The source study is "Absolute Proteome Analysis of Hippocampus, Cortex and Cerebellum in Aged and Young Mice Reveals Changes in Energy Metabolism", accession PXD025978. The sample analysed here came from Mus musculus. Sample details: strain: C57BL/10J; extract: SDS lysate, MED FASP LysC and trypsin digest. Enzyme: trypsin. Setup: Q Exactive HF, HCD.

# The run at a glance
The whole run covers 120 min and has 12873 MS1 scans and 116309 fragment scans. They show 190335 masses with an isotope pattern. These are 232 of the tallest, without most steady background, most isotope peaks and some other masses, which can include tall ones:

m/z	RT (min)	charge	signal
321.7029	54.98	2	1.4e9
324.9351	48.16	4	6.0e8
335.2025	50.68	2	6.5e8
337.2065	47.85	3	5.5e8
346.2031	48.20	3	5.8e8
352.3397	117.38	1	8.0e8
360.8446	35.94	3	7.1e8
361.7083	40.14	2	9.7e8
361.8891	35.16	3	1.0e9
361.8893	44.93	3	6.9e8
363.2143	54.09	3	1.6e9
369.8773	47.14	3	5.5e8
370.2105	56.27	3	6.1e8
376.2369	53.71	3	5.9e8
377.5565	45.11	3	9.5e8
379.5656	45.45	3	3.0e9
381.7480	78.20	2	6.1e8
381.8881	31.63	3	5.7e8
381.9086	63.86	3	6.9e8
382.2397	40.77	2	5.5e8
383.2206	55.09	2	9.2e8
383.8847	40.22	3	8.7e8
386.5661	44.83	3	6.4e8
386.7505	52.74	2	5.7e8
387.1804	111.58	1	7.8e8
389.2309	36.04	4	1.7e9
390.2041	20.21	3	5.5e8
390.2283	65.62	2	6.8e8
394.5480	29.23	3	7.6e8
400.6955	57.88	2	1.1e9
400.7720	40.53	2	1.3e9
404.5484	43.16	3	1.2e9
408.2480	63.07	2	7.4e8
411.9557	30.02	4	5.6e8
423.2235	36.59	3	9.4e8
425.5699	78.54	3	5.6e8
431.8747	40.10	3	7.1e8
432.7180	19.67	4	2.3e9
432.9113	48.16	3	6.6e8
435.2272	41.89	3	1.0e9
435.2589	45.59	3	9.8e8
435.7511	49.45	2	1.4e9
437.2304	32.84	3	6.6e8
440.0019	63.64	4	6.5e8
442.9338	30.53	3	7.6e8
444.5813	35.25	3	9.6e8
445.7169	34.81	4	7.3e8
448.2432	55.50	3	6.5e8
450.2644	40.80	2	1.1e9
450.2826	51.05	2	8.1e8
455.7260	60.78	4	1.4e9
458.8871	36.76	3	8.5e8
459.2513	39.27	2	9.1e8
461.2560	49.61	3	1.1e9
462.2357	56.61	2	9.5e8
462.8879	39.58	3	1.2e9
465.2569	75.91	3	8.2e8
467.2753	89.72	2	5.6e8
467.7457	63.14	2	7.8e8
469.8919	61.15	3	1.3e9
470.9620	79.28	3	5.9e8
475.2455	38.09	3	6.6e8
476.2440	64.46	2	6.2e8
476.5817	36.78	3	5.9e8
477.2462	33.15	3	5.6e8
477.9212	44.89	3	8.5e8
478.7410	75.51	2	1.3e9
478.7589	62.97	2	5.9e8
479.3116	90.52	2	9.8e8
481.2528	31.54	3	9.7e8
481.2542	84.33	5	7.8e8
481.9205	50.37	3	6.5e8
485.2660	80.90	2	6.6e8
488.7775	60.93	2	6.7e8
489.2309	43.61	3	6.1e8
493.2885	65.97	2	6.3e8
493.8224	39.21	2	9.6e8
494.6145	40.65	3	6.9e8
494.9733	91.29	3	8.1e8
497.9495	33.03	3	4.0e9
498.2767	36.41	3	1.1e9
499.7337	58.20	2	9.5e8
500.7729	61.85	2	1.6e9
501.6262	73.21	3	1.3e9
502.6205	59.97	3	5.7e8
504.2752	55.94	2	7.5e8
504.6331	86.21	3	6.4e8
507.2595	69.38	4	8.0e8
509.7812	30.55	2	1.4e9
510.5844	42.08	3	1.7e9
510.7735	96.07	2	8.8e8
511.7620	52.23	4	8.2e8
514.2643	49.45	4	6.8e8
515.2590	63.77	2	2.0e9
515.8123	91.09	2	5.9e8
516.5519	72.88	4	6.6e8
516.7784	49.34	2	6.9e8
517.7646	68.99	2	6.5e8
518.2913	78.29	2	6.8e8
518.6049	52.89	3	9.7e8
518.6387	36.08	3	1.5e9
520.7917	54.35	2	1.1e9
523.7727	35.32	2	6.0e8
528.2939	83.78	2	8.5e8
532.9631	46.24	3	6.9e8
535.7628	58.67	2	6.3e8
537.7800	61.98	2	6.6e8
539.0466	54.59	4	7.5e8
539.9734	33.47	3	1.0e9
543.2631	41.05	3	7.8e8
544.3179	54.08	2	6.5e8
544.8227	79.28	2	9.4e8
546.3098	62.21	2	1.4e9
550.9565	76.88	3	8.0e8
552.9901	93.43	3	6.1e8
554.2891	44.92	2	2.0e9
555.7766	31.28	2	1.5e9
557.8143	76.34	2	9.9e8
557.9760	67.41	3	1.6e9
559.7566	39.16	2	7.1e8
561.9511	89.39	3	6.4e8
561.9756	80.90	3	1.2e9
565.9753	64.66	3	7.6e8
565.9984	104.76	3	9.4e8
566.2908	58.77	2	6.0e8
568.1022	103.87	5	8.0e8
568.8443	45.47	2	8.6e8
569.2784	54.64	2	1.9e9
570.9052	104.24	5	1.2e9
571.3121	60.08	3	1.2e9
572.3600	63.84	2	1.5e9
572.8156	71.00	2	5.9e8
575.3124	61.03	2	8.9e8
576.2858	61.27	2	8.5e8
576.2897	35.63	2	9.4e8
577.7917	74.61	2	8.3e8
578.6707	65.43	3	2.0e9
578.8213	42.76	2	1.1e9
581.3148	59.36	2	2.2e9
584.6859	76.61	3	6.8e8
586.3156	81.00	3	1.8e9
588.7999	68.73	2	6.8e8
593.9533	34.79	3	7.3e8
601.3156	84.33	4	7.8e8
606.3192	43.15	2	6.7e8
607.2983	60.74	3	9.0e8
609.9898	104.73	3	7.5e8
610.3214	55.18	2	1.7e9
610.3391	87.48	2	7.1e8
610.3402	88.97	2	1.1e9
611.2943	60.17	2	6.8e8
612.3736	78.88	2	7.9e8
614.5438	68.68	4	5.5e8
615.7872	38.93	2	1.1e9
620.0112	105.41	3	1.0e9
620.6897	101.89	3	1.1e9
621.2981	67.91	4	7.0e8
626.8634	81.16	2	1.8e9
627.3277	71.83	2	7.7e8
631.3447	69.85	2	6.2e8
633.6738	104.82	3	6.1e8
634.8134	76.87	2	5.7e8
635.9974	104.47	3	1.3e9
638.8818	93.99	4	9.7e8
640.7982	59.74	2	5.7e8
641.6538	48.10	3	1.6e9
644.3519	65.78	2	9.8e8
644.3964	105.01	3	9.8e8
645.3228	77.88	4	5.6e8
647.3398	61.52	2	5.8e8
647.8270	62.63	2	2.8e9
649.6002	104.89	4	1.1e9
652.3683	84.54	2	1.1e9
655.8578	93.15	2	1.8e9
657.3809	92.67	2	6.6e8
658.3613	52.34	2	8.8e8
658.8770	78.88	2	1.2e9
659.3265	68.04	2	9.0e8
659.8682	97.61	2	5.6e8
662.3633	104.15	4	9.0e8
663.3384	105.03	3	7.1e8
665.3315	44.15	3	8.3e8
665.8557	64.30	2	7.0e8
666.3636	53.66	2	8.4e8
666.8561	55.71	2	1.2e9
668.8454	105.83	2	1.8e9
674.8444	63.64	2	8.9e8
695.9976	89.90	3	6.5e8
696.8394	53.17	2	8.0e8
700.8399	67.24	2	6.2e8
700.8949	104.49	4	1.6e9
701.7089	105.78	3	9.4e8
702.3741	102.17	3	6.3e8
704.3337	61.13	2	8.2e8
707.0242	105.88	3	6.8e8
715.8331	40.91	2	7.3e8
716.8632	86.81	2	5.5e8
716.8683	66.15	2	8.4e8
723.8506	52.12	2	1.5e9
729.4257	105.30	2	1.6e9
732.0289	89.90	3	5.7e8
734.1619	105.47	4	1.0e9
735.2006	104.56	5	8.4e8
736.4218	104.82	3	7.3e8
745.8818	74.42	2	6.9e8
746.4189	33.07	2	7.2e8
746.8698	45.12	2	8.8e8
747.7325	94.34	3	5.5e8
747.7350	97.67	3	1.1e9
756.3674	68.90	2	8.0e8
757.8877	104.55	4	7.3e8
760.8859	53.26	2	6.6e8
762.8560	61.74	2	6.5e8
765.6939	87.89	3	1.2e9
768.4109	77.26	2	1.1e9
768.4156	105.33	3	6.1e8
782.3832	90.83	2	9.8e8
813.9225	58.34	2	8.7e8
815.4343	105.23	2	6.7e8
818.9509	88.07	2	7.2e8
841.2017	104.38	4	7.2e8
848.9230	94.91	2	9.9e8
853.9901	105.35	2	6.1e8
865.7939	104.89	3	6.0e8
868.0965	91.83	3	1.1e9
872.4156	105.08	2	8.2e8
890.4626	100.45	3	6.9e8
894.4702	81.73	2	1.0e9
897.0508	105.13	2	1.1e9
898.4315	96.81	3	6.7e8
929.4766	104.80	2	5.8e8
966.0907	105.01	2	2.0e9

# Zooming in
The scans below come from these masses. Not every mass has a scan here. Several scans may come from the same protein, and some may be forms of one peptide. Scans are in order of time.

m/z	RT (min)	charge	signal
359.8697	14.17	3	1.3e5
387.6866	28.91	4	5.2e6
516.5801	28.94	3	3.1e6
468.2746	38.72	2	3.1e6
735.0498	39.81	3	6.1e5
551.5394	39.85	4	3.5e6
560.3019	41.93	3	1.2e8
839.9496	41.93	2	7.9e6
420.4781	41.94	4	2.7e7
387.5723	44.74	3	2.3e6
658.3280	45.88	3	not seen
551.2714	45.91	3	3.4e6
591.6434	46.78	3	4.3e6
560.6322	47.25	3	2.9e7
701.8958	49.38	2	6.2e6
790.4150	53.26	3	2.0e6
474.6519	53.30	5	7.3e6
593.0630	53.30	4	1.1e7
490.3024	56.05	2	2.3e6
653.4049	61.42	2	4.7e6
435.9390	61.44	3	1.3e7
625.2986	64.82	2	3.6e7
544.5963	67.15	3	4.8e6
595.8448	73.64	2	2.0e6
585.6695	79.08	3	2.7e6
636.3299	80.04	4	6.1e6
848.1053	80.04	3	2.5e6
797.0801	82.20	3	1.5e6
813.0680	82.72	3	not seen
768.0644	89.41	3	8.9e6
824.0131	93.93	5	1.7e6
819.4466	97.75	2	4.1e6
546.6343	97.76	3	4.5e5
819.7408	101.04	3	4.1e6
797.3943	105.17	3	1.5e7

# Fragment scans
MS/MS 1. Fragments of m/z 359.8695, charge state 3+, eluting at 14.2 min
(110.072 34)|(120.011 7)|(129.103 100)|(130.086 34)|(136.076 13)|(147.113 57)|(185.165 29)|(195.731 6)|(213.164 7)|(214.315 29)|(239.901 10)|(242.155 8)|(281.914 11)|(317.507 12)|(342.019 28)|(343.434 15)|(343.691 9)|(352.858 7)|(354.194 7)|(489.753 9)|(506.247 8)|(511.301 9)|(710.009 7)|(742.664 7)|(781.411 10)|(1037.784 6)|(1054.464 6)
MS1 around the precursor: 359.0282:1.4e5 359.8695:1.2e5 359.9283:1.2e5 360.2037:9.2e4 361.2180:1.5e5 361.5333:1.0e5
Rank 1: not identified

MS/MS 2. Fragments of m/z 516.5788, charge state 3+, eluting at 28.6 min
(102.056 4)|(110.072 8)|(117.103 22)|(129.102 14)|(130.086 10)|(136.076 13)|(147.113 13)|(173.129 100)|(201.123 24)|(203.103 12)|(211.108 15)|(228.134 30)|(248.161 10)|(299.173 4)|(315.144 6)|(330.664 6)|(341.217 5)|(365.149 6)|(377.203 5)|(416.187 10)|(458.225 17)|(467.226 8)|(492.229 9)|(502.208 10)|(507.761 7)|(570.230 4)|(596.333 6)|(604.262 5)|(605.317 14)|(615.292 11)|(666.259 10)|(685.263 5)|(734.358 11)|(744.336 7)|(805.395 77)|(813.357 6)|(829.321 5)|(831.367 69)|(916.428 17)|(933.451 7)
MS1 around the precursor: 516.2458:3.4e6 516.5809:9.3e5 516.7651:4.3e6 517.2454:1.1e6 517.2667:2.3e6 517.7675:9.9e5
Rank 1: SGRSYHEEFNPPK (very likely, 90%)
Source protein: Adenylate kinase 2, mitochondrial (Ak2, Q9WTP6)
Explained peaks: {"102.056": "Imm-E", "110.072": "Imm-H", "129.102": "y(1)-18", "130.086": "y(1)-17", "136.076": "Imm-Y", "147.113": "y(1)", "228.134": "y(4)^2+", "341.217": "y(3)", "604.262": "b(10)^2+", "615.292": "y(10)-18^2+"}
Probably mixed in: VQAELDETK [z=2] - y(2) 248.161, b(3) 299.173, y(3) 377.203, y(4) 492.229, y(5) 605.317, y(6) 734.358, y(7) 805.395, y(8) 933.451

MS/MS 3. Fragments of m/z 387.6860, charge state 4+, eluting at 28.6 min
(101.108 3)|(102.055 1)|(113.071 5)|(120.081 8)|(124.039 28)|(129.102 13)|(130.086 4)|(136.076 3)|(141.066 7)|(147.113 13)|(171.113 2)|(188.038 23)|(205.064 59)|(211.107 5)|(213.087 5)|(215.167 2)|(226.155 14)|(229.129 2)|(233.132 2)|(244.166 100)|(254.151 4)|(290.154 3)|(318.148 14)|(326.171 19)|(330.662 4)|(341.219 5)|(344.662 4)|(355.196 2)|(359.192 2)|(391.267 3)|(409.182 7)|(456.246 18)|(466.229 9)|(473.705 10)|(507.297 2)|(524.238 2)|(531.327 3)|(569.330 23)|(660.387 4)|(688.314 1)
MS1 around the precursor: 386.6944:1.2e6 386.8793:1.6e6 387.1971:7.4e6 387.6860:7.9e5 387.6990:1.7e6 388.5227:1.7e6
Rank 1: SGRSYHEEFNPPK (near certain, 99%)
Source protein: Adenylate kinase 2, mitochondrial (Ak2, Q9WTP6)
Explained peaks: {"101.108": "Imm-K", "102.055": "Imm-E", "120.081": "Imm-F", "129.102": "y(1)-18", "130.086": "y(1)-17", "136.076": "Imm-Y", "147.113": "y(1)", "171.113": "y(3)^2+", "226.155": "y(2)-18", "244.166": "y(2)", "341.219": "y(3)", "344.662": "b(6)^2+", "409.182": "b(7)^2+", "473.705": "b(8)^2+", "688.314": "b(6)"}

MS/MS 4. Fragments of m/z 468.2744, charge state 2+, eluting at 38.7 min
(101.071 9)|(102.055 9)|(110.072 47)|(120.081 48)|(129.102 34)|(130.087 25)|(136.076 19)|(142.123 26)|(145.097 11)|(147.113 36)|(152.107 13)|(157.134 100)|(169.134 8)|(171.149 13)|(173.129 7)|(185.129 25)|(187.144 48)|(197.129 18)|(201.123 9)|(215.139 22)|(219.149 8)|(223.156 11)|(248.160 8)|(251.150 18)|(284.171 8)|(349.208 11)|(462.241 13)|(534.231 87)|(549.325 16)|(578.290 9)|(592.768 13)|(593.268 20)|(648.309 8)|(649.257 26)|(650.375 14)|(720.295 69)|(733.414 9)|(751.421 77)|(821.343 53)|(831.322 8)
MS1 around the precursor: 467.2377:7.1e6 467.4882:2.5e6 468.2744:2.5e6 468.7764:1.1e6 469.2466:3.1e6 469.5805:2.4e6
Rank 1: AITTSLTTK (near certain, 99%)
Source protein: UDP-glucose:glycoprotein glucosyltransferase 1 (Uggt1, Q6P5E4)
Explained peaks: {"129.102": "y(1)-18", "130.087": "y(1)-17", "147.113": "y(1)", "157.134": "a(2)", "185.129": "b(2)", "248.160": "y(2)", "349.208": "y(3)", "549.325": "y(5)", "650.375": "y(6)", "733.414": "y(7)-18", "751.421": "y(7)"}

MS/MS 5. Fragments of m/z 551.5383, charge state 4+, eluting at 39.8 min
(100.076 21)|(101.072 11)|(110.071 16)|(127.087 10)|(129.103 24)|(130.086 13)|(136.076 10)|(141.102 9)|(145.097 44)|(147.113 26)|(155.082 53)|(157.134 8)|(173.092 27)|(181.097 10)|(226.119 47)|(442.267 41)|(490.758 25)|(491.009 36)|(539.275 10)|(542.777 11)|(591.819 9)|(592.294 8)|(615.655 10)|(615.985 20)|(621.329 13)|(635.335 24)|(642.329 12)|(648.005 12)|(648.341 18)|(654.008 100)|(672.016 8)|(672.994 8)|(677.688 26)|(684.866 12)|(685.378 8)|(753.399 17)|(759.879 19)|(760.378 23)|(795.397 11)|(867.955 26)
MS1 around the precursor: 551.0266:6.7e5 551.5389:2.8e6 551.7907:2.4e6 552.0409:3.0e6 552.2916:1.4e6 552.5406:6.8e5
Rank 1: ATAPQTQHVSPMRQVEPPTK (very likely, 90%)
Source protein: Elongation factor 1-delta (Eef1d, P57776)
Explained peaks: {"101.072": "Imm-Q", "110.071": "Imm-H", "129.103": "y(1)-18", "130.086": "y(1)-17", "145.097": "a(2)", "147.113": "y(1)", "155.082": "b(2)-18", "173.092": "b(2)", "226.119": "b(3)-18", "442.267": "y(4)", "490.758": "y(17)^4+", "491.009": "y(17)^4+ iso1", "591.819": "y(10)^2+", "635.335": "y(11)^2+", "654.008": "y(17)^3+", "677.688": "y(18)^3+", "684.866": "y(12)^2+", "753.399": "y(13)^2+", "867.955": "y(15)^2+"}

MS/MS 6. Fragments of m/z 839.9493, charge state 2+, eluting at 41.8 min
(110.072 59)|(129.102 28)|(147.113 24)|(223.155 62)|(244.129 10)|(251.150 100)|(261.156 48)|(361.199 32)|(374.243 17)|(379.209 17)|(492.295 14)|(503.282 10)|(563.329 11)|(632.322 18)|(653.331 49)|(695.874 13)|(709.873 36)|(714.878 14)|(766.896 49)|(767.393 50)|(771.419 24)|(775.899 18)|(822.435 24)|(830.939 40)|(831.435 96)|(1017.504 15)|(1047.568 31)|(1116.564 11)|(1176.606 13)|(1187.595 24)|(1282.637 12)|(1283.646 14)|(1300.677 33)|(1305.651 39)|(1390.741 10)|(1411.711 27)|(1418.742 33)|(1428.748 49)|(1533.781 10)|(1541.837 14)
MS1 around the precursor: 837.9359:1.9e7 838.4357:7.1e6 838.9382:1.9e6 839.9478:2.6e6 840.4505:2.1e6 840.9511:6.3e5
Rank 1: HLQLAVRNDEELNK (near certain, 99%)
Source protein: Histone H2A type 2-B (H2ac21, Q64522)
Explained peaks: {"110.072": "Imm-H", "129.102": "y(1)-18", "147.113": "y(1)", "223.155": "a(2)", "244.129": "y(2)-17", "251.150": "b(2)", "261.156": "y(2)", "361.199": "b(3)-18", "374.243": "y(3)", "379.209": "b(3)", "492.295": "b(4)", "503.282": "y(4)", "563.329": "b(5)", "632.322": "y(5)", "653.331": "b(11)^2+", "709.873": "b(12)^2+", "714.878": "y(12)^2+", "766.896": "b(13)^2+", "767.393": "b(13)^2+ iso1", "771.419": "y(13)^2+", "830.939": "prec-18^2+", "831.435": "prec-17^2+", "1017.504": "y(8)", "1047.568": "b(9)", "1116.564": "y(9)", "1176.606": "b(10)", "1187.595": "y(10)", "1283.646": "y(11)-17", "1300.677": "y(11)", "1305.651": "b(11)", "1390.741": "a(12)", "1411.711": "y(12)-17", "1418.742": "b(12)", "1428.748": "y(12)", "1541.837": "y(13)"}

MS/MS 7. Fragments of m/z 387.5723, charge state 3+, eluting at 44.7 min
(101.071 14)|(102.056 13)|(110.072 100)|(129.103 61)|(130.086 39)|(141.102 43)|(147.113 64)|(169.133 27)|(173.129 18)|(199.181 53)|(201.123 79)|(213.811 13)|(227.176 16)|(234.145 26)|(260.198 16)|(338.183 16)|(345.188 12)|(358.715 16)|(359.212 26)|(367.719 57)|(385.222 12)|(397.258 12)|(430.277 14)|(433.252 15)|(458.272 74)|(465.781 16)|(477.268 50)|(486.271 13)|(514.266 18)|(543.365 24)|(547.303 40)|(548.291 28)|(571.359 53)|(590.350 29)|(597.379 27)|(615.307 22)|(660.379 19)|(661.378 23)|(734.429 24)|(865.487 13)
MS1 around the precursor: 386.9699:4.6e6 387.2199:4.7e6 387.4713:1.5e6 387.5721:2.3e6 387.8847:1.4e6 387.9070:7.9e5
Rank 1: RSTLIISGVSK (near certain, 99%)
Source protein: Phospholipid transfer protein C2CD2L (C2cd2l, Q80X80)
Explained peaks: {"129.103": "y(1)-18", "130.086": "y(1)-17", "147.113": "y(1)", "234.145": "y(2)", "345.188": "b(3)", "430.277": "a(4)", "458.272": "b(4)", "477.268": "y(5)", "543.365": "a(5)", "571.359": "b(5)", "590.350": "y(6)"}
Probably mixed in: DIRETPVHSLHLK [z=4] - y(2) 260.198, b(3) 385.222, y(3) 397.258, b(4) 514.266, b(5) 615.307, y(6) 734.429

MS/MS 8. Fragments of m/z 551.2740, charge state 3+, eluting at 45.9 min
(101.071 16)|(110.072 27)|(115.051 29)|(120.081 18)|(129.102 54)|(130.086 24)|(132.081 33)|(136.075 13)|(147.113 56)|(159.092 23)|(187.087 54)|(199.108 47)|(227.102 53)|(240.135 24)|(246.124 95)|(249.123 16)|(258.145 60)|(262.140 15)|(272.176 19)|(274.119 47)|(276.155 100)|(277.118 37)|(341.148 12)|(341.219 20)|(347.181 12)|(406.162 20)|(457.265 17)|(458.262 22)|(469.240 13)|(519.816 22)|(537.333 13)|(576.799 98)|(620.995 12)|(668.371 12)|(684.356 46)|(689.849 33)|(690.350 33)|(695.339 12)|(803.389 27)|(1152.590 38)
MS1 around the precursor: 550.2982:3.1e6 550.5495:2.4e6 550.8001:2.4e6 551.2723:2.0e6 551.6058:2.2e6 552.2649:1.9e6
Rank 1: SWPEPDQKPEPVDK (very likely, 90%)
Source protein: Ubiquitin-like protein 7 (Ubl7, Q91W67)
Explained peaks: {"101.071": "Imm-Q", "129.102": "y(1)-18", "130.086": "y(1)-17", "147.113": "y(1)", "159.092": "Imm-W", "246.124": "a(2)", "262.140": "y(2)", "274.119": "b(2)", "341.148": "int PDQ", "458.262": "y(4)", "469.240": "int PDQK", "576.799": "y(10)^2+", "684.356": "y(6)", "689.849": "y(12)^2+", "690.350": "y(12)^2+ iso1", "695.339": "int PEPDQK", "1152.590": "y(10)"}

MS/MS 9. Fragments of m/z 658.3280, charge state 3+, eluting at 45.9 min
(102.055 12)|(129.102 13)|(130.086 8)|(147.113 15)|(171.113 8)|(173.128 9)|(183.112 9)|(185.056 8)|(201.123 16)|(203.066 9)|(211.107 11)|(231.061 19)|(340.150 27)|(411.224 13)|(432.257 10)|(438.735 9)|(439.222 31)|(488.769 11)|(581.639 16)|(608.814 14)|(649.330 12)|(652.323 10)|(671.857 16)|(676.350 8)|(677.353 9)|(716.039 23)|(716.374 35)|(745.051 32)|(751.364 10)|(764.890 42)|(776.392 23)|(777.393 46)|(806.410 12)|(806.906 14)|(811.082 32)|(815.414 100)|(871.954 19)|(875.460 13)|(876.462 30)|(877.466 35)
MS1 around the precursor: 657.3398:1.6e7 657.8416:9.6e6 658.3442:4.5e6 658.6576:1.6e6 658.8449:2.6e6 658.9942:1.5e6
Rank 1: DDITGEPLIRRSDDNEK (very likely, 90%)
Source protein: Adenylate kinase 2, mitochondrial (Ak2, Q9WTP6)
Explained peaks: {"102.055": "Imm-E", "129.102": "y(1)-18", "130.086": "y(1)-17", "147.113": "y(1)", "203.066": "a(2)", "231.061": "b(2)", "581.639": "y(15)^3+", "652.323": "prec-18^3+", "671.857": "y(11)^2+", "764.890": "y(13)^2+", "806.410": "y(14)-18^2+", "806.906": "y(14)-17^2+", "815.414": "y(14)^2+", "871.954": "y(15)^2+"}

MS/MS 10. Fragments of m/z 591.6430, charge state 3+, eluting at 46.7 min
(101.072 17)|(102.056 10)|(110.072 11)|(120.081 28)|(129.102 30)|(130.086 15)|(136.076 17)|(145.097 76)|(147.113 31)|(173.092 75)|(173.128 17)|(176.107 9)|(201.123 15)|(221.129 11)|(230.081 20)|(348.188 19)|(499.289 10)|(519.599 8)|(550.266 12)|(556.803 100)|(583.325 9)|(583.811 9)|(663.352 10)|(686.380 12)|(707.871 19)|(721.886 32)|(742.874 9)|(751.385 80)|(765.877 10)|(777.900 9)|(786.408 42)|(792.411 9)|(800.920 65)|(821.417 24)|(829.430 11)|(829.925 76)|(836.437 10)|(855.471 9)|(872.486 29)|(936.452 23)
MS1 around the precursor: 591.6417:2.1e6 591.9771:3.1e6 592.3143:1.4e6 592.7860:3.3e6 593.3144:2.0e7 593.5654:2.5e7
Rank 1: TAVSAQLRAEVEENQK (very likely, 90%)
Source protein: UDP-glucose:glycoprotein glucosyltransferase 1 (Uggt1, Q6P5E4)
Explained peaks: {"101.072": "Imm-Q", "102.056": "Imm-E", "129.102": "y(1)-18", "130.086": "y(1)-17", "145.097": "a(2)", "147.113": "y(1)", "173.092": "b(2)", "707.871": "y(12)^2+", "742.874": "y(13)-17^2+", "751.385": "y(13)^2+", "792.411": "y(14)-17^2+", "800.920": "y(14)^2+", "836.437": "y(15)^2+"}

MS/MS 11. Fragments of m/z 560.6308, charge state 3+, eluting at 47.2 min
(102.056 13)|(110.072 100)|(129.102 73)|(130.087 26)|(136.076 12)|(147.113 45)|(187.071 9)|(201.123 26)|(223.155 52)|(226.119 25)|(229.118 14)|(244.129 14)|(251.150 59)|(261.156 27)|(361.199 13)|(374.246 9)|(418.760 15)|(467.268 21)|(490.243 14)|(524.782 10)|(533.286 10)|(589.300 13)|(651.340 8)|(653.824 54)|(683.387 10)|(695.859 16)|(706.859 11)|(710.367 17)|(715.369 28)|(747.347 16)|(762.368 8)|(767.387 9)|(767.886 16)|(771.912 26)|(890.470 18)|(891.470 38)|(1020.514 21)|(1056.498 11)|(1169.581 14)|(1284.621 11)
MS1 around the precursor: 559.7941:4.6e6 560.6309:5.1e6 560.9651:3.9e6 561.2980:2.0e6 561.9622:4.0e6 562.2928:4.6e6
Compared with scan 6, the neutral mass is about 0.99 Da heavier. The peaks in common include scan 6's b(2), y(1) and y(2). Moved by the same mass, divided by the ion's charge: that scan's b(11)^2+ to 653.824, b(12)^2+ to 710.367, b(13)^2+ to 767.387, y(12)^2+ to 715.369, y(13)^2+ to 771.912.
Rank 1: HLQLAVRN[Deamidated]DEELNK (near certain, 98%)
Source protein: Histone H2A type 2-B (H2ac21, Q64522)
Explained peaks: {"102.056": "Imm-E", "110.072": "Imm-H", "129.102": "y(1)-18", "130.087": "y(1)-17", "147.113": "y(1)", "223.155": "a(2)", "244.129": "y(2)-17", "251.150": "b(2)", "261.156": "y(2)", "361.199": "b(3)-18", "467.268": "b(8)^2+", "524.782": "b(9)^2+", "589.300": "b(10)^2+", "651.340": "y(11)^2+", "653.824": "b(11)^2+", "706.859": "y(12)-17^2+", "710.367": "b(12)^2+", "715.369": "y(12)^2+", "747.347": "y(6)", "767.387": "b(13)^2+", "767.886": "b(13)^2+ iso1", "771.912": "y(13)^2+"}

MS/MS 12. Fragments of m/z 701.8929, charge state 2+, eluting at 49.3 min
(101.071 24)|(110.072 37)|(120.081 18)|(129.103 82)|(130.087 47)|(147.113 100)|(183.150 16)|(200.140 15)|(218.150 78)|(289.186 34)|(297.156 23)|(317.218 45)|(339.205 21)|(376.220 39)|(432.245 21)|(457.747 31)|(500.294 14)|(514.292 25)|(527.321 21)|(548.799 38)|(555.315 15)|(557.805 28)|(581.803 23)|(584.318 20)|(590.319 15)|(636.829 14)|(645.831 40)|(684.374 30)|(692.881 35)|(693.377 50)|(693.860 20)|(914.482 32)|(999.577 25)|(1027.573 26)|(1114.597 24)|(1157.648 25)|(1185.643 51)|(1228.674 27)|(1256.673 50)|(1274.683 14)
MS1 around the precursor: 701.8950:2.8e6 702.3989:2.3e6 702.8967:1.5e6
Rank 1: no reliable match

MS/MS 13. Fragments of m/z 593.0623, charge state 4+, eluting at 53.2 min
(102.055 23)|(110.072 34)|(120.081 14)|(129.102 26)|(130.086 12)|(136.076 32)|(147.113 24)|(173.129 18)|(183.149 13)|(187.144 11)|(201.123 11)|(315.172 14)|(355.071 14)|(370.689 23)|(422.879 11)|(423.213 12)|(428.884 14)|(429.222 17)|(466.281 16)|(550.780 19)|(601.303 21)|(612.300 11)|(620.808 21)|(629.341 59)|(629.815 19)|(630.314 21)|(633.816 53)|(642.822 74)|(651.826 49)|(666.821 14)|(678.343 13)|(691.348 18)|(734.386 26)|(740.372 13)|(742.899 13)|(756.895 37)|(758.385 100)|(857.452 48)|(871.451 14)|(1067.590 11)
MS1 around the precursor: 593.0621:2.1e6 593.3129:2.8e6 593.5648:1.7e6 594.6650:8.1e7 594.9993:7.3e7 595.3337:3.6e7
Rank 1: TRLEAYHTQTTPLVEYYRK (near certain, 99%)
Source protein: Adenylate kinase 2, mitochondrial (Ak2, Q9WTP6)
Explained peaks: {"102.055": "Imm-E", "110.072": "Imm-H", "129.102": "y(1)-18", "130.086": "y(1)-17", "136.076": "Imm-Y", "147.113": "y(1)", "315.172": "y(4)^2+", "370.689": "y(5)-18^2+", "466.281": "y(3)", "550.780": "b(9)^2+", "601.303": "b(10)^2+", "629.341": "y(4)", "642.822": "b(11)-18^2+", "651.826": "b(11)^2+", "691.348": "b(12)-18^2+", "734.386": "b(6)", "740.372": "y(5)-18", "756.895": "b(13)^2+", "758.385": "y(5)", "857.452": "y(6)", "871.451": "b(7)", "1067.590": "y(8)"}

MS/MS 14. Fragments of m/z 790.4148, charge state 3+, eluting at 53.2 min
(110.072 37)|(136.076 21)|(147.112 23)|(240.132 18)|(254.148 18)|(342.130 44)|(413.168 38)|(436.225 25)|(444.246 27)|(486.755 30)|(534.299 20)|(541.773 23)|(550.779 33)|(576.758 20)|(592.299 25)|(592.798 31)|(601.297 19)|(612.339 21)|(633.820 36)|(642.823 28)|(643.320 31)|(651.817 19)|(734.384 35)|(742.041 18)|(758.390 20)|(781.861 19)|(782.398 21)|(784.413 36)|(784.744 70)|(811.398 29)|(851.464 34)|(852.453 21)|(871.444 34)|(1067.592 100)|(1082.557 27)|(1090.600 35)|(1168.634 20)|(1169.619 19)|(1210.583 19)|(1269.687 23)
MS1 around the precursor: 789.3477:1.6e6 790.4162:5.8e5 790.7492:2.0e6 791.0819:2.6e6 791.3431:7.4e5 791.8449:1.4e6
The same neutral mass as scan 13, at another charge and at about the same time. Recurring here: scan 13's b(6), b(7), b(9)^2+, b(10)^2+, y(1), y(5) and y(8).
Rank 1: TRLEAYHTQTTPLVEYYRK (very likely, 90%)
Source protein: Adenylate kinase 2, mitochondrial (Ak2, Q9WTP6)
Explained peaks: {"110.072": "Imm-H", "136.076": "Imm-Y", "147.112": "y(1)", "436.225": "b(7)^2+", "486.755": "b(8)^2+", "534.299": "y(8)^2+", "541.773": "b(9)-18^2+", "550.779": "b(9)^2+", "592.299": "b(10)-18^2+", "592.798": "b(10)-18^2+ iso1", "601.297": "b(10)^2+", "642.823": "b(11)-18^2+", "643.320": "b(11)-17^2+", "734.384": "b(6)", "758.390": "y(5)", "784.413": "prec-18^3+", "784.744": "prec-17^3+", "871.444": "b(7)", "1067.592": "y(8)", "1168.634": "y(9)", "1269.687": "y(10)"}

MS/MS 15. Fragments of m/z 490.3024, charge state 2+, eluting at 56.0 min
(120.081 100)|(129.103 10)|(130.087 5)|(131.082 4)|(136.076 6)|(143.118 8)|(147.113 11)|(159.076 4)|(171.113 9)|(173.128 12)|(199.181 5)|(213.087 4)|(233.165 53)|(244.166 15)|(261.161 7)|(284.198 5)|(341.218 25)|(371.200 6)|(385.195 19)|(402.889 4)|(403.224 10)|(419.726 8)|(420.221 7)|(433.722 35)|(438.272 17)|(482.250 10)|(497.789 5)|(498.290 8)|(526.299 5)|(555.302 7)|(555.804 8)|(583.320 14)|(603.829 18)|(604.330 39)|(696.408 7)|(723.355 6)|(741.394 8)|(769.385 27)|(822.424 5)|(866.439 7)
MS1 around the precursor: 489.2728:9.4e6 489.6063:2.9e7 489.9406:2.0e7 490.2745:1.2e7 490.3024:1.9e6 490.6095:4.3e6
Rank 1: AVLLGPPGAGK (very likely, 90%)
Source protein: Adenylate kinase 2, mitochondrial (Ak2, Q9WTP6)
Explained peaks: {"129.103": "y(1)-18", "130.087": "y(1)-17", "143.118": "a(2)", "147.113": "y(1)", "171.113": "b(2)", "284.198": "b(3)", "526.299": "y(6)", "583.320": "y(7)", "696.408": "y(8)"}

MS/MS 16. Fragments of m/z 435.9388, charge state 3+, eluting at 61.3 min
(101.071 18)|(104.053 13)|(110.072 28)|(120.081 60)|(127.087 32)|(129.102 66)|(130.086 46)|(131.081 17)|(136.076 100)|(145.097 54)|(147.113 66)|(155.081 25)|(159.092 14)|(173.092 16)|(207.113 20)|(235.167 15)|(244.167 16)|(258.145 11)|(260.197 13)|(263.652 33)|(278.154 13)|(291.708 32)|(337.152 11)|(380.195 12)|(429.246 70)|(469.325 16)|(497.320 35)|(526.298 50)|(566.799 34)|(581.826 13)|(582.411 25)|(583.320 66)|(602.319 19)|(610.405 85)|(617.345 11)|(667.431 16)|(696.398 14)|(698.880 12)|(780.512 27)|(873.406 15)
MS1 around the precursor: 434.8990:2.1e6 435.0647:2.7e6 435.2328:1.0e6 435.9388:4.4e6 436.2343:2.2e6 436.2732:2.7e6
Compared with scan 15, the neutral mass is about 326.20 Da heavier. Recurring here: that scan's y(1), y(6), y(7) and y(8). Moved by the same mass: scan 15's b(2) to 497.320 (b(5) here), b(3) to 610.405 (b(6) here).
Rank 1: GIRAVLLGPPGAGK (very likely, 90%)
Source protein: Adenylate kinase 2, mitochondrial (Ak2, Q9WTP6)
Explained peaks: {"127.087": "int GP-28", "129.102": "y(1)-18", "130.086": "y(1)-17", "147.113": "y(1)", "155.081": "int GP", "258.145": "y(3)-17", "263.652": "y(6)^2+", "380.195": "int PPGAG", "429.246": "y(5)", "469.325": "a(5)", "497.320": "b(5)", "526.298": "y(6)", "582.411": "a(6)", "583.320": "y(7)", "610.405": "b(6)", "696.398": "y(8)", "780.512": "b(8)"}

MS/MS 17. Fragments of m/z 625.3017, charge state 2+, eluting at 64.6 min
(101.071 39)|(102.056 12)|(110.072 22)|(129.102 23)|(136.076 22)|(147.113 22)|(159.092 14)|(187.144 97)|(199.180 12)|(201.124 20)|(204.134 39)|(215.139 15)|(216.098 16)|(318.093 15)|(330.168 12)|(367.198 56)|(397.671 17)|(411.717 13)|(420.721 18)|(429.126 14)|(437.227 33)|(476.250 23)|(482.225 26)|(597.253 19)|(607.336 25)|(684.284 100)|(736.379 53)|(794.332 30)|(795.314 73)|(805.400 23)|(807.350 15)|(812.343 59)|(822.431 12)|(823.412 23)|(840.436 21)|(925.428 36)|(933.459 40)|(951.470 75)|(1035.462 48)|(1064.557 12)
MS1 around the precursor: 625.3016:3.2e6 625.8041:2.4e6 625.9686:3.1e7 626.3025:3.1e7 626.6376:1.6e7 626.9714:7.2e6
Rank 1: TIDLCNNPMTK (near certain, 99%)
Source protein: UDP-glucose:glycoprotein glucosyltransferase 1 (Uggt1, Q6P5E4)
Explained peaks: {"129.102": "y(1)-18", "147.113": "y(1)", "187.144": "a(2)", "215.139": "b(2)", "330.168": "b(3)", "476.250": "y(4)", "807.350": "y(7)", "1035.462": "y(9)"}
Probably mixed in: WLHGLESQIQSDDYGK [z=3] - y(2) 204.134, y(3) 367.198, b(3) 437.227, y(4) 482.225, y(5) 597.253, b(5) 607.336, y(6) 684.284, b(6) 736.379, y(7) 812.343, b(7) 823.412, y(8) 925.428, b(8) 951.470, b(9) 1064.557

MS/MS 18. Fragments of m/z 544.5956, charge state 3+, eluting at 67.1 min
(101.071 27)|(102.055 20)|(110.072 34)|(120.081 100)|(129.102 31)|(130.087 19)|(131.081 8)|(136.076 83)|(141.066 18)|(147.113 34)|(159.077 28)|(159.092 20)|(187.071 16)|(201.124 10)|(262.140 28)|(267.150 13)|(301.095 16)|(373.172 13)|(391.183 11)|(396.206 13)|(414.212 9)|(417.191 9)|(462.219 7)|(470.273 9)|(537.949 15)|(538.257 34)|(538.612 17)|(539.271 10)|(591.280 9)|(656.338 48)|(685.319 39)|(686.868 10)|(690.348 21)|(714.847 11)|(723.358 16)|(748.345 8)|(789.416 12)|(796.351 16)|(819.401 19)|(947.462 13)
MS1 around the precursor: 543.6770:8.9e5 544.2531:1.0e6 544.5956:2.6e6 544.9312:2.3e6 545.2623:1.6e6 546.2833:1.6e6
Rank 1: GEARIEYQFFEDK (near certain, 99%)
Source protein: UDP-glucose:glycoprotein glucosyltransferase 1 (Uggt1, Q6P5E4)
Explained peaks: {"101.071": "Imm-Q", "102.055": "Imm-E", "120.081": "Imm-F", "129.102": "y(1)-18", "130.087": "y(1)-17", "136.076": "Imm-Y", "147.113": "y(1)", "159.077": "a(2)", "187.071": "b(2)", "262.140": "y(2)", "373.172": "y(3)-18", "391.183": "y(3)", "414.212": "b(4)", "470.273": "int EARI", "538.257": "y(4)", "656.338": "b(6)", "685.319": "y(5)", "714.847": "y(11)-17^2+", "723.358": "y(11)^2+", "796.351": "y(6)-17", "819.401": "b(7)", "947.462": "b(8)"}

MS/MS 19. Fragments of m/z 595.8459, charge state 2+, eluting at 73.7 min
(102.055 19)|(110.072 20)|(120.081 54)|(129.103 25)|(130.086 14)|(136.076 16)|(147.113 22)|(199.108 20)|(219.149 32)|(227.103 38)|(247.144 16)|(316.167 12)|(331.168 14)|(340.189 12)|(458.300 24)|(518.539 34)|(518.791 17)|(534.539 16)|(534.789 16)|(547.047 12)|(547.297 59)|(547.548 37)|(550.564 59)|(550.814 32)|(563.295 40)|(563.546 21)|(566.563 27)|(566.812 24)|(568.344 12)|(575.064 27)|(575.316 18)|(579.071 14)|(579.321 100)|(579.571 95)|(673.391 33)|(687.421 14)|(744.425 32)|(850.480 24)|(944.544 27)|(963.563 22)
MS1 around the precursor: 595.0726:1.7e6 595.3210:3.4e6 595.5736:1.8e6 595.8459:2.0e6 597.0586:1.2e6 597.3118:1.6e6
Rank 1: VFSLAGSAPLTK (near certain, 99%)
Source protein: Zinc finger FYVE domain-containing protein (Zfyve9, A2A8R0)
Explained peaks: {"120.081": "Imm-F", "129.103": "y(1)-18", "130.086": "y(1)-17", "147.113": "y(1)", "219.149": "a(2)", "247.144": "b(2)", "316.167": "b(3)-18", "458.300": "y(4)", "575.316": "b(6)", "673.391": "y(7)", "744.425": "y(8)", "944.544": "y(10)"}

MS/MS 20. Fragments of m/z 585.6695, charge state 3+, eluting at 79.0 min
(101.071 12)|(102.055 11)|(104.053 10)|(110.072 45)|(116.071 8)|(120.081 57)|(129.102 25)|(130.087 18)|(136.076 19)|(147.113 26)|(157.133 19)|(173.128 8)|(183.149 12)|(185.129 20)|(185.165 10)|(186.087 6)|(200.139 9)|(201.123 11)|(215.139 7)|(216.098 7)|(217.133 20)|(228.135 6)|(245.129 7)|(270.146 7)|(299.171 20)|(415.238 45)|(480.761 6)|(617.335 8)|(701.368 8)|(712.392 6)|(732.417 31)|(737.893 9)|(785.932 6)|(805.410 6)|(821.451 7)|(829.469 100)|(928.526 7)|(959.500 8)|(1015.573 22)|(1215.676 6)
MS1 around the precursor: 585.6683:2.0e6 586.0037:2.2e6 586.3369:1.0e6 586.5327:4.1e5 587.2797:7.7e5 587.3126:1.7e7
Rank 1: IANLQSISVPFGGARPK (near certain, 99%)
Source protein: Zinc finger FYVE domain-containing protein (Zfyve9, A2A8R0)
Explained peaks: {"101.071": "Imm-Q", "120.081": "Imm-F", "129.102": "y(1)-18", "130.087": "y(1)-17", "147.113": "y(1)", "157.133": "a(2)", "173.128": "int SI-28", "185.129": "b(2)", "186.087": "int AN", "200.139": "int NL-28", "201.123": "int SI", "216.098": "int QS", "217.133": "int PF-28", "228.135": "int NL", "245.129": "int PF", "299.171": "b(3)", "415.238": "y(8)^2+", "732.417": "y(7)", "785.932": "y(15)^2+", "821.451": "y(16)^2+", "829.469": "y(8)", "1015.573": "y(10)", "1215.676": "y(12)"}

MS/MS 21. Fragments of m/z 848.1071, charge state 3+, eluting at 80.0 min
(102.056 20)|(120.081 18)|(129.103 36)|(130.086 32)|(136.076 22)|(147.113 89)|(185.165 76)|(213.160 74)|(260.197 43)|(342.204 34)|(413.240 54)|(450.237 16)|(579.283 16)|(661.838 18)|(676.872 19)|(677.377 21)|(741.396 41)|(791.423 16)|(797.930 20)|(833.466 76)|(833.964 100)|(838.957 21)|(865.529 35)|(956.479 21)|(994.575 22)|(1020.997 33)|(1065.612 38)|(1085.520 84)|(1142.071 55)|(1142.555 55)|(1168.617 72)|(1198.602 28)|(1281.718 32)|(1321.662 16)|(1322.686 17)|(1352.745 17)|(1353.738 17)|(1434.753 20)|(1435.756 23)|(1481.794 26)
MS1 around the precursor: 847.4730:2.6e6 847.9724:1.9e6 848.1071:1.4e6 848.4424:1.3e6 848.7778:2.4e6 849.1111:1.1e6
Rank 1: LQTRERDEEQPELSTVEELIK (very likely, 90%)
Source protein: Phospholipid transfer protein C2CD2L (C2cd2l, Q80X80)
Explained peaks: {"102.056": "Imm-E", "129.103": "y(1)-18", "130.086": "y(1)-17", "147.113": "y(1)", "260.197": "y(2)", "450.237": "b(7)^2+", "579.283": "b(9)^2+", "956.479": "b(16)^2+", "1020.997": "b(17)^2+", "1085.520": "b(18)^2+", "1142.071": "b(19)^2+", "1198.602": "b(20)^2+"}
Probably mixed in: LVEALCAEHQINLIK [z=2] - b(2) 213.160, b(3) 342.204, b(4) 413.240, y(7) 865.529, y(8) 994.575, y(9) 1065.612, y(10) 1168.617, b(12) 1321.662, y(12) 1352.745, b(13) 1434.753

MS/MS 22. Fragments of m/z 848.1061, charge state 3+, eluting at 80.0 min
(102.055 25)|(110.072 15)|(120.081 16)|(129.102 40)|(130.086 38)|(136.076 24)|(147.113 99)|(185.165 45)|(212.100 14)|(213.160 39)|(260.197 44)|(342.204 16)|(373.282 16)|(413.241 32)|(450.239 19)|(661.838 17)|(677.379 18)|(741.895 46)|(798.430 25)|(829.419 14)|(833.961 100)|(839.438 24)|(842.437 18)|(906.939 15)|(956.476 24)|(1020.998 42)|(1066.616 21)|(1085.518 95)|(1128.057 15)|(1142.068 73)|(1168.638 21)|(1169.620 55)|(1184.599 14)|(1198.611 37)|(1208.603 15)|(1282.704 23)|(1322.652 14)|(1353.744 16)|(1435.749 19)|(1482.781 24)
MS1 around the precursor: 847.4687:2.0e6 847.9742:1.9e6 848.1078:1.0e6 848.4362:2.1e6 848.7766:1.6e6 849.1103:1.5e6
Same precursor as scan 21 and at about the same time. Shared peaks include scan 21's b(7)^2+, b(16)^2+, b(17)^2+, b(18)^2+, b(19)^2+, b(20)^2+, y(1) and y(2).
Rank 1: LQTRERDEEQPELSTVEELIK (very likely, 90%)
Source protein: Phospholipid transfer protein C2CD2L (C2cd2l, Q80X80)
Explained peaks: {"102.055": "Imm-E", "129.102": "y(1)-18", "130.086": "y(1)-17", "147.113": "y(1)", "260.197": "y(2)", "373.282": "y(3)", "450.239": "b(7)^2+", "842.437": "prec-17^3+", "906.939": "b(15)^2+", "956.476": "b(16)^2+", "1020.998": "b(17)^2+", "1085.518": "b(18)^2+", "1142.068": "b(19)^2+", "1198.611": "b(20)^2+"}

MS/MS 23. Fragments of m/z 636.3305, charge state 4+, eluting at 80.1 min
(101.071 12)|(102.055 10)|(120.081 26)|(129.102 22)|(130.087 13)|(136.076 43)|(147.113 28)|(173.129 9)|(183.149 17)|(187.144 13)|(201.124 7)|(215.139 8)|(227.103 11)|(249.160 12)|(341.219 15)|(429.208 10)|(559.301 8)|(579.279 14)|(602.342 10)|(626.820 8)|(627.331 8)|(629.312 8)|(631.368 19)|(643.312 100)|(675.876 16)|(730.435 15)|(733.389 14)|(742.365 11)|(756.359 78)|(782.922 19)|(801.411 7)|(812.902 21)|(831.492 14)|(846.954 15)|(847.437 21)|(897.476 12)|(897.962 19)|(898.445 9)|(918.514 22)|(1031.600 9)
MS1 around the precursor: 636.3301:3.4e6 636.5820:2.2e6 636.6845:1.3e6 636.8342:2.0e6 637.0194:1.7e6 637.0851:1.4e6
Rank 1: LQTRERDEEQPELSTVEELIK (very likely, 90%)
Source protein: Phospholipid transfer protein C2CD2L (C2cd2l, Q80X80)
Explained peaks: {"101.071": "Imm-Q", "102.055": "Imm-E", "129.102": "y(1)-18", "130.087": "y(1)-17", "147.113": "y(1)", "173.129": "int LS-28", "187.144": "y(3)^2+", "201.124": "int LS", "227.103": "int PE", "429.208": "b(10)^3+", "579.279": "b(9)^2+", "627.331": "int PELSTV", "631.368": "y(5)", "643.312": "b(10)^2+", "730.435": "y(6)", "756.359": "b(12)^2+", "812.902": "b(13)^2+", "918.514": "y(8)", "1031.600": "y(9)"}

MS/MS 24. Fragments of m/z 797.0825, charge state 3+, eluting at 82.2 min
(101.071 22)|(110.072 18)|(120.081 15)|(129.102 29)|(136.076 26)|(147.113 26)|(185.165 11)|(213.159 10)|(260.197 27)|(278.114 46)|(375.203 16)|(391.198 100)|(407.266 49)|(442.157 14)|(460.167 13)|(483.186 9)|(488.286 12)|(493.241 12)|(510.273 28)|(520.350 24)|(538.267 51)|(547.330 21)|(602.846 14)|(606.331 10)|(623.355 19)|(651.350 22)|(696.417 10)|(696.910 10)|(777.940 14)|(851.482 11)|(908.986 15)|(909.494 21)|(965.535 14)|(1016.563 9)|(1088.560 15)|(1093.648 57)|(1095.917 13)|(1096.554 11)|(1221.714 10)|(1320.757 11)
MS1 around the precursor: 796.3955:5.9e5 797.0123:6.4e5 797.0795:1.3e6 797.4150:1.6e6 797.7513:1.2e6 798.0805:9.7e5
Rank 1: DDQTLDFYGIQPGSTVHVLRK (very likely, 90%)
Source protein: Ubiquitin-like protein 7 (Ubl7, Q91W67)
Explained peaks: {"101.071": "Imm-Q", "110.072": "Imm-H", "120.081": "Imm-F", "129.102": "y(1)-18", "136.076": "Imm-Y", "147.113": "y(1)", "442.157": "b(4)-18", "460.167": "b(4)", "483.186": "int DFYG", "547.330": "y(10)^2+", "602.846": "y(11)-17^2+", "696.417": "y(13)^2+", "777.940": "y(14)^2+", "851.482": "y(15)^2+", "908.986": "y(16)^2+", "909.494": "y(16)^2+ iso1", "965.535": "y(17)^2+", "1093.648": "y(10)", "1221.714": "y(11)"}

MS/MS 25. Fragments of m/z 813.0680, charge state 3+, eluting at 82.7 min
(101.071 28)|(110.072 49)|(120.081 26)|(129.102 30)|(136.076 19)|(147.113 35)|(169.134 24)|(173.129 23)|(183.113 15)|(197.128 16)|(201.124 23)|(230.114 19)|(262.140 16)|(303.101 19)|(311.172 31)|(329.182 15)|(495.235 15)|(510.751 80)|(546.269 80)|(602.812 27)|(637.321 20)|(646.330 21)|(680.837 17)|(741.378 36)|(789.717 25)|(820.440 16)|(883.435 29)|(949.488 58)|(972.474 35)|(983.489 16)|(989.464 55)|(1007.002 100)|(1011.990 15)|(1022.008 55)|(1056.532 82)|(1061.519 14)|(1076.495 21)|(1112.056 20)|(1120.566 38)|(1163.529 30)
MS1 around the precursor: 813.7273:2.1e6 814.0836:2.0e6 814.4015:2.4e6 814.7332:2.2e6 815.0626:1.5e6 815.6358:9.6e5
Rank 1: DPSTSTVTSLAVNSSQGM[Oxidation]DGGPAIK at M+1 (likely, 65%) or something else (long shot, 35%)
Source protein: Zinc finger FYVE domain-containing protein (Zfyve9, A2A8R0), if the peptide is right
Explained peaks: {"101.071": "Imm-Q", "129.102": "y(1)-18", "147.113": "y(1)", "329.182": "y(7)^2+", "495.235": "y(10)^2+", "989.464": "b(10)", "1076.495": "y(11)", "1163.529": "y(12)"}

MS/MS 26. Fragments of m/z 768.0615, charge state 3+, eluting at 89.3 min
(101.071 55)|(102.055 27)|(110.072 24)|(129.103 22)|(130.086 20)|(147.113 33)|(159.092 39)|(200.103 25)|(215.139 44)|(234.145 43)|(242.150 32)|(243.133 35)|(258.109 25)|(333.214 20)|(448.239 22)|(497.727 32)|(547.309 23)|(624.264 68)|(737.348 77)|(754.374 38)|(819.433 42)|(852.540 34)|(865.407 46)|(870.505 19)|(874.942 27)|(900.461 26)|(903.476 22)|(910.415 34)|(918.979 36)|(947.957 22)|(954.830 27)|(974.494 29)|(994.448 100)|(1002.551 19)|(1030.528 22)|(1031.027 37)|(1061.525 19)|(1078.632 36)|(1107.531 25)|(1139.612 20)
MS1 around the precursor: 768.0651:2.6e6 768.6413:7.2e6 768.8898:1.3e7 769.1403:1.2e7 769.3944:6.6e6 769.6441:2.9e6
Rank 1: LEAAVRIVPEWQDYDQEIK (very likely, 90%)
Source protein: UDP-glucose:glycoprotein glucosyltransferase 1 (Uggt1, Q6P5E4)
Explained peaks: {"101.071": "Imm-Q", "102.055": "Imm-E", "129.103": "y(1)-18", "130.086": "y(1)-17", "147.113": "y(1)", "159.092": "Imm-W", "215.139": "a(2)", "242.150": "int AAV", "243.133": "b(2)", "852.540": "b(8)", "910.415": "y(7)", "1030.528": "y(17)^2+", "1031.027": "y(17)^2+ iso1", "1078.632": "b(10)"}

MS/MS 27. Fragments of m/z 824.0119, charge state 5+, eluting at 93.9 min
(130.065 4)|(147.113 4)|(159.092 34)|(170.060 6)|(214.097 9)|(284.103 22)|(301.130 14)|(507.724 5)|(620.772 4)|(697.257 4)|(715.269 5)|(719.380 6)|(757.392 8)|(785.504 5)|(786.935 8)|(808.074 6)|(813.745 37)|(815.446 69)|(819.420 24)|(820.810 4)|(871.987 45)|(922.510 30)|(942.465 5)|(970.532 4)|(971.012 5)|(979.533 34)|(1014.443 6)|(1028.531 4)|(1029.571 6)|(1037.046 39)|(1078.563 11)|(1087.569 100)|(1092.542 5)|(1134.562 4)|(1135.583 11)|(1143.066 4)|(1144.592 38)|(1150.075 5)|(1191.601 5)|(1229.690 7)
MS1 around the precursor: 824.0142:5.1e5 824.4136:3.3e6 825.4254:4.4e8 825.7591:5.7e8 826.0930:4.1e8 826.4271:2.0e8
Rank 1: GDHRYPSSNPESPVVILYSEIGHEEFSNIHHQLISK (toss-up, 60%) or something else (toss-up, 40%)
Source protein: UDP-glucose:glycoprotein glucosyltransferase 1 (Uggt1, Q6P5E4), if the peptide is right
Explained peaks: {"147.113": "y(1)", "507.724": "b(9)^2+", "620.772": "b(11)^2+", "1014.443": "b(9)", "1134.562": "y(19)^2+"}

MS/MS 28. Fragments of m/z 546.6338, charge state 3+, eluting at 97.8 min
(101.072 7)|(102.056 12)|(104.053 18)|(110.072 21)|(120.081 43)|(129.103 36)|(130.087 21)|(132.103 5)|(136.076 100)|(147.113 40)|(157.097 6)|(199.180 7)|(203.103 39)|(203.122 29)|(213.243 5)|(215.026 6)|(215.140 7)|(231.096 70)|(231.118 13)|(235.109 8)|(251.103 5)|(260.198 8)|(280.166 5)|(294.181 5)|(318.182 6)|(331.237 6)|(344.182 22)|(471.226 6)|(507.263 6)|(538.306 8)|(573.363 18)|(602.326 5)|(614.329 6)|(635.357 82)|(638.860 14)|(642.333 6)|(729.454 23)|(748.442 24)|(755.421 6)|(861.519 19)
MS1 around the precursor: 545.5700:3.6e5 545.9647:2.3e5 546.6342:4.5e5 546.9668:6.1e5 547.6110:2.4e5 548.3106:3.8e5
Rank 1: EPVYLSGYGVELAIK (very likely, 90%)
Source protein: UDP-glucose:glycoprotein glucosyltransferase 1 (Uggt1, Q6P5E4)
Explained peaks: {"102.056": "a(1)", "129.103": "y(1)-18", "130.087": "y(1)-17", "136.076": "Imm-Y", "147.113": "y(1)", "260.198": "y(2)", "331.237": "y(3)", "471.226": "b(4)-18", "573.363": "y(5)", "602.326": "b(5)", "729.454": "y(7)"}

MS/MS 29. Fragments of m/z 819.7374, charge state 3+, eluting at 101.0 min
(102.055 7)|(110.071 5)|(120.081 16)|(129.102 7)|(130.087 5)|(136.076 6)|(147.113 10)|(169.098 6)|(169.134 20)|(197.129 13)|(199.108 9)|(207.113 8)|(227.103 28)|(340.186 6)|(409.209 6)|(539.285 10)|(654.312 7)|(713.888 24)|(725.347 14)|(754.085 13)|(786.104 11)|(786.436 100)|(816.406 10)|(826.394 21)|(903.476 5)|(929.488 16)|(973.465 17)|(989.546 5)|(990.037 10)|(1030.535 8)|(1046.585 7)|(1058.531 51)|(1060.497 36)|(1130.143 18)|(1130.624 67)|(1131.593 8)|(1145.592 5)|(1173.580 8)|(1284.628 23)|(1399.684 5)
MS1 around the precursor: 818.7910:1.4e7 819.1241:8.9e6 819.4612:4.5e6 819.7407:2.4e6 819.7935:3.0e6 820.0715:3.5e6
Rank 1: SFYRYVLEPEISFTADSSFAK (near certain, 99%)
Source protein: UDP-glucose:glycoprotein glucosyltransferase 1 (Uggt1, Q6P5E4)
Explained peaks: {"102.055": "Imm-E", "120.081": "Imm-F", "129.102": "y(1)-18", "130.087": "y(1)-17", "136.076": "Imm-Y", "147.113": "y(1)", "199.108": "int EP-28", "207.113": "a(2)", "227.103": "int EP", "340.186": "int LEP", "539.285": "y(5)", "654.312": "y(6)", "725.347": "y(7)", "816.406": "b(6)", "826.394": "y(8)", "929.488": "b(7)", "973.465": "y(9)", "1030.535": "a(8)", "1058.531": "b(8)", "1060.497": "y(10)", "1173.580": "y(11)", "1284.628": "b(10)", "1399.684": "y(13)"}

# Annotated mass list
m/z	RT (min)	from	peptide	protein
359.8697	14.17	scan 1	unknown	-
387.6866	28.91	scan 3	SGRSYHEEFNPPK	Ak2
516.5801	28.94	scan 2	SGRSYHEEFNPPK	Ak2
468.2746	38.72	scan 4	AITTSLTTK	Uggt1
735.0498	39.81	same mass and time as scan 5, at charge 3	ATAPQTQHVSPMRQVEPPTK	Eef1d
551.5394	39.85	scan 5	ATAPQTQHVSPMRQVEPPTK	Eef1d
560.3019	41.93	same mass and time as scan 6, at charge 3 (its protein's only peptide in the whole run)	HLQLAVRNDEELNK	H2ac21 (rests on one peptide)
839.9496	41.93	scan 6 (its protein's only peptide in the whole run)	HLQLAVRNDEELNK	H2ac21 (rests on one peptide)
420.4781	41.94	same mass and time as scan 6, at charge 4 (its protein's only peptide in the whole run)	HLQLAVRNDEELNK	H2ac21 (rests on one peptide)
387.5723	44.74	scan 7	RSTLIISGVSK	C2cd2l
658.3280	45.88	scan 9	DDITGEPLIRRSDDNEK	Ak2
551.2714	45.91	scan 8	SWPEPDQKPEPVDK	Ubl7
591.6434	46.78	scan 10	TAVSAQLRAEVEENQK	Uggt1
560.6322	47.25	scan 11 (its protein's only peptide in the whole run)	HLQLAVRN[Deamidated]DEELNK	H2ac21 (rests on one peptide)
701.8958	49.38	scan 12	unknown	-
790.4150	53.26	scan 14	TRLEAYHTQTTPLVEYYRK	Ak2
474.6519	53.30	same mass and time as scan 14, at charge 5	TRLEAYHTQTTPLVEYYRK	Ak2
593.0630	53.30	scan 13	TRLEAYHTQTTPLVEYYRK	Ak2
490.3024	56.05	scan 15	AVLLGPPGAGK	Ak2
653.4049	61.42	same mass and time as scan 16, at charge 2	GIRAVLLGPPGAGK	Ak2
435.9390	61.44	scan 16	GIRAVLLGPPGAGK	Ak2
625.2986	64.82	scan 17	TIDLCNNPMTK	Uggt1
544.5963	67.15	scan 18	GEARIEYQFFEDK	Uggt1
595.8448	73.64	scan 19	VFSLAGSAPLTK	Zfyve9
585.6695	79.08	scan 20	IANLQSISVPFGGARPK	Zfyve9
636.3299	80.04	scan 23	LQTRERDEEQPELSTVEELIK	C2cd2l
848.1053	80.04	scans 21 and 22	LQTRERDEEQPELSTVEELIK	C2cd2l
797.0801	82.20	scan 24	DDQTLDFYGIQPGSTVHVLRK	Ubl7
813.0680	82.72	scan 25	DPSTSTVTSLAVNSSQGM[Oxidation]DGGPAIK at M+1 (uncertain)	Zfyve9, if the peptide is right
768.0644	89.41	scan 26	LEAAVRIVPEWQDYDQEIK	Uggt1
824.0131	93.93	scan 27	GDHRYPSSNPESPVVILYSEIGHEEFSNIHHQLISK (uncertain)	Uggt1, if the peptide is right
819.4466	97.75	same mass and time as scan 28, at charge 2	EPVYLSGYGVELAIK	Uggt1
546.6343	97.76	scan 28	EPVYLSGYGVELAIK	Uggt1
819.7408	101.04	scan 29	SFYRYVLEPEISFTADSSFAK	Uggt1
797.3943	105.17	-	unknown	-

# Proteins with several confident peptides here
- Scans 2, 3, 9, 13, 14, 15 and 16: 5 peptides of Adenylate kinase 2, mitochondrial (Ak2, Q9WTP6). These scans cover residues 15-28, 148-160, 165-181 and 185-203 of its 239 residues.
- Scans 4, 10, 17, 18, 26, 28 and 29: 7 peptides of UDP-glucose:glycoprotein glucosyltransferase 1 (Uggt1, Q6P5E4). These scans cover residues 46-54, 237-251, 363-378, 960-972, 1035-1055, 1489-1499 and 1503-1521 of its 1551 residues. Scan 27 may belong here too.
- Scans 7, 21, 22 and 23: 2 peptides of Phospholipid transfer protein C2CD2L (C2cd2l, Q80X80). These scans cover residues 223-243 and 531-541 of its 706 residues.
- Scans 8 and 24: 2 peptides of Ubiquitin-like protein 7 (Ubl7, Q91W67). These scans cover residues 72-106 of its 380 residues.
- Scans 19 and 20: 2 peptides of Zinc finger FYVE domain-containing protein (Zfyve9, A2A8R0). These scans cover residues 70-81 and 538-554 of its 1397 residues. Scan 25 may belong here too.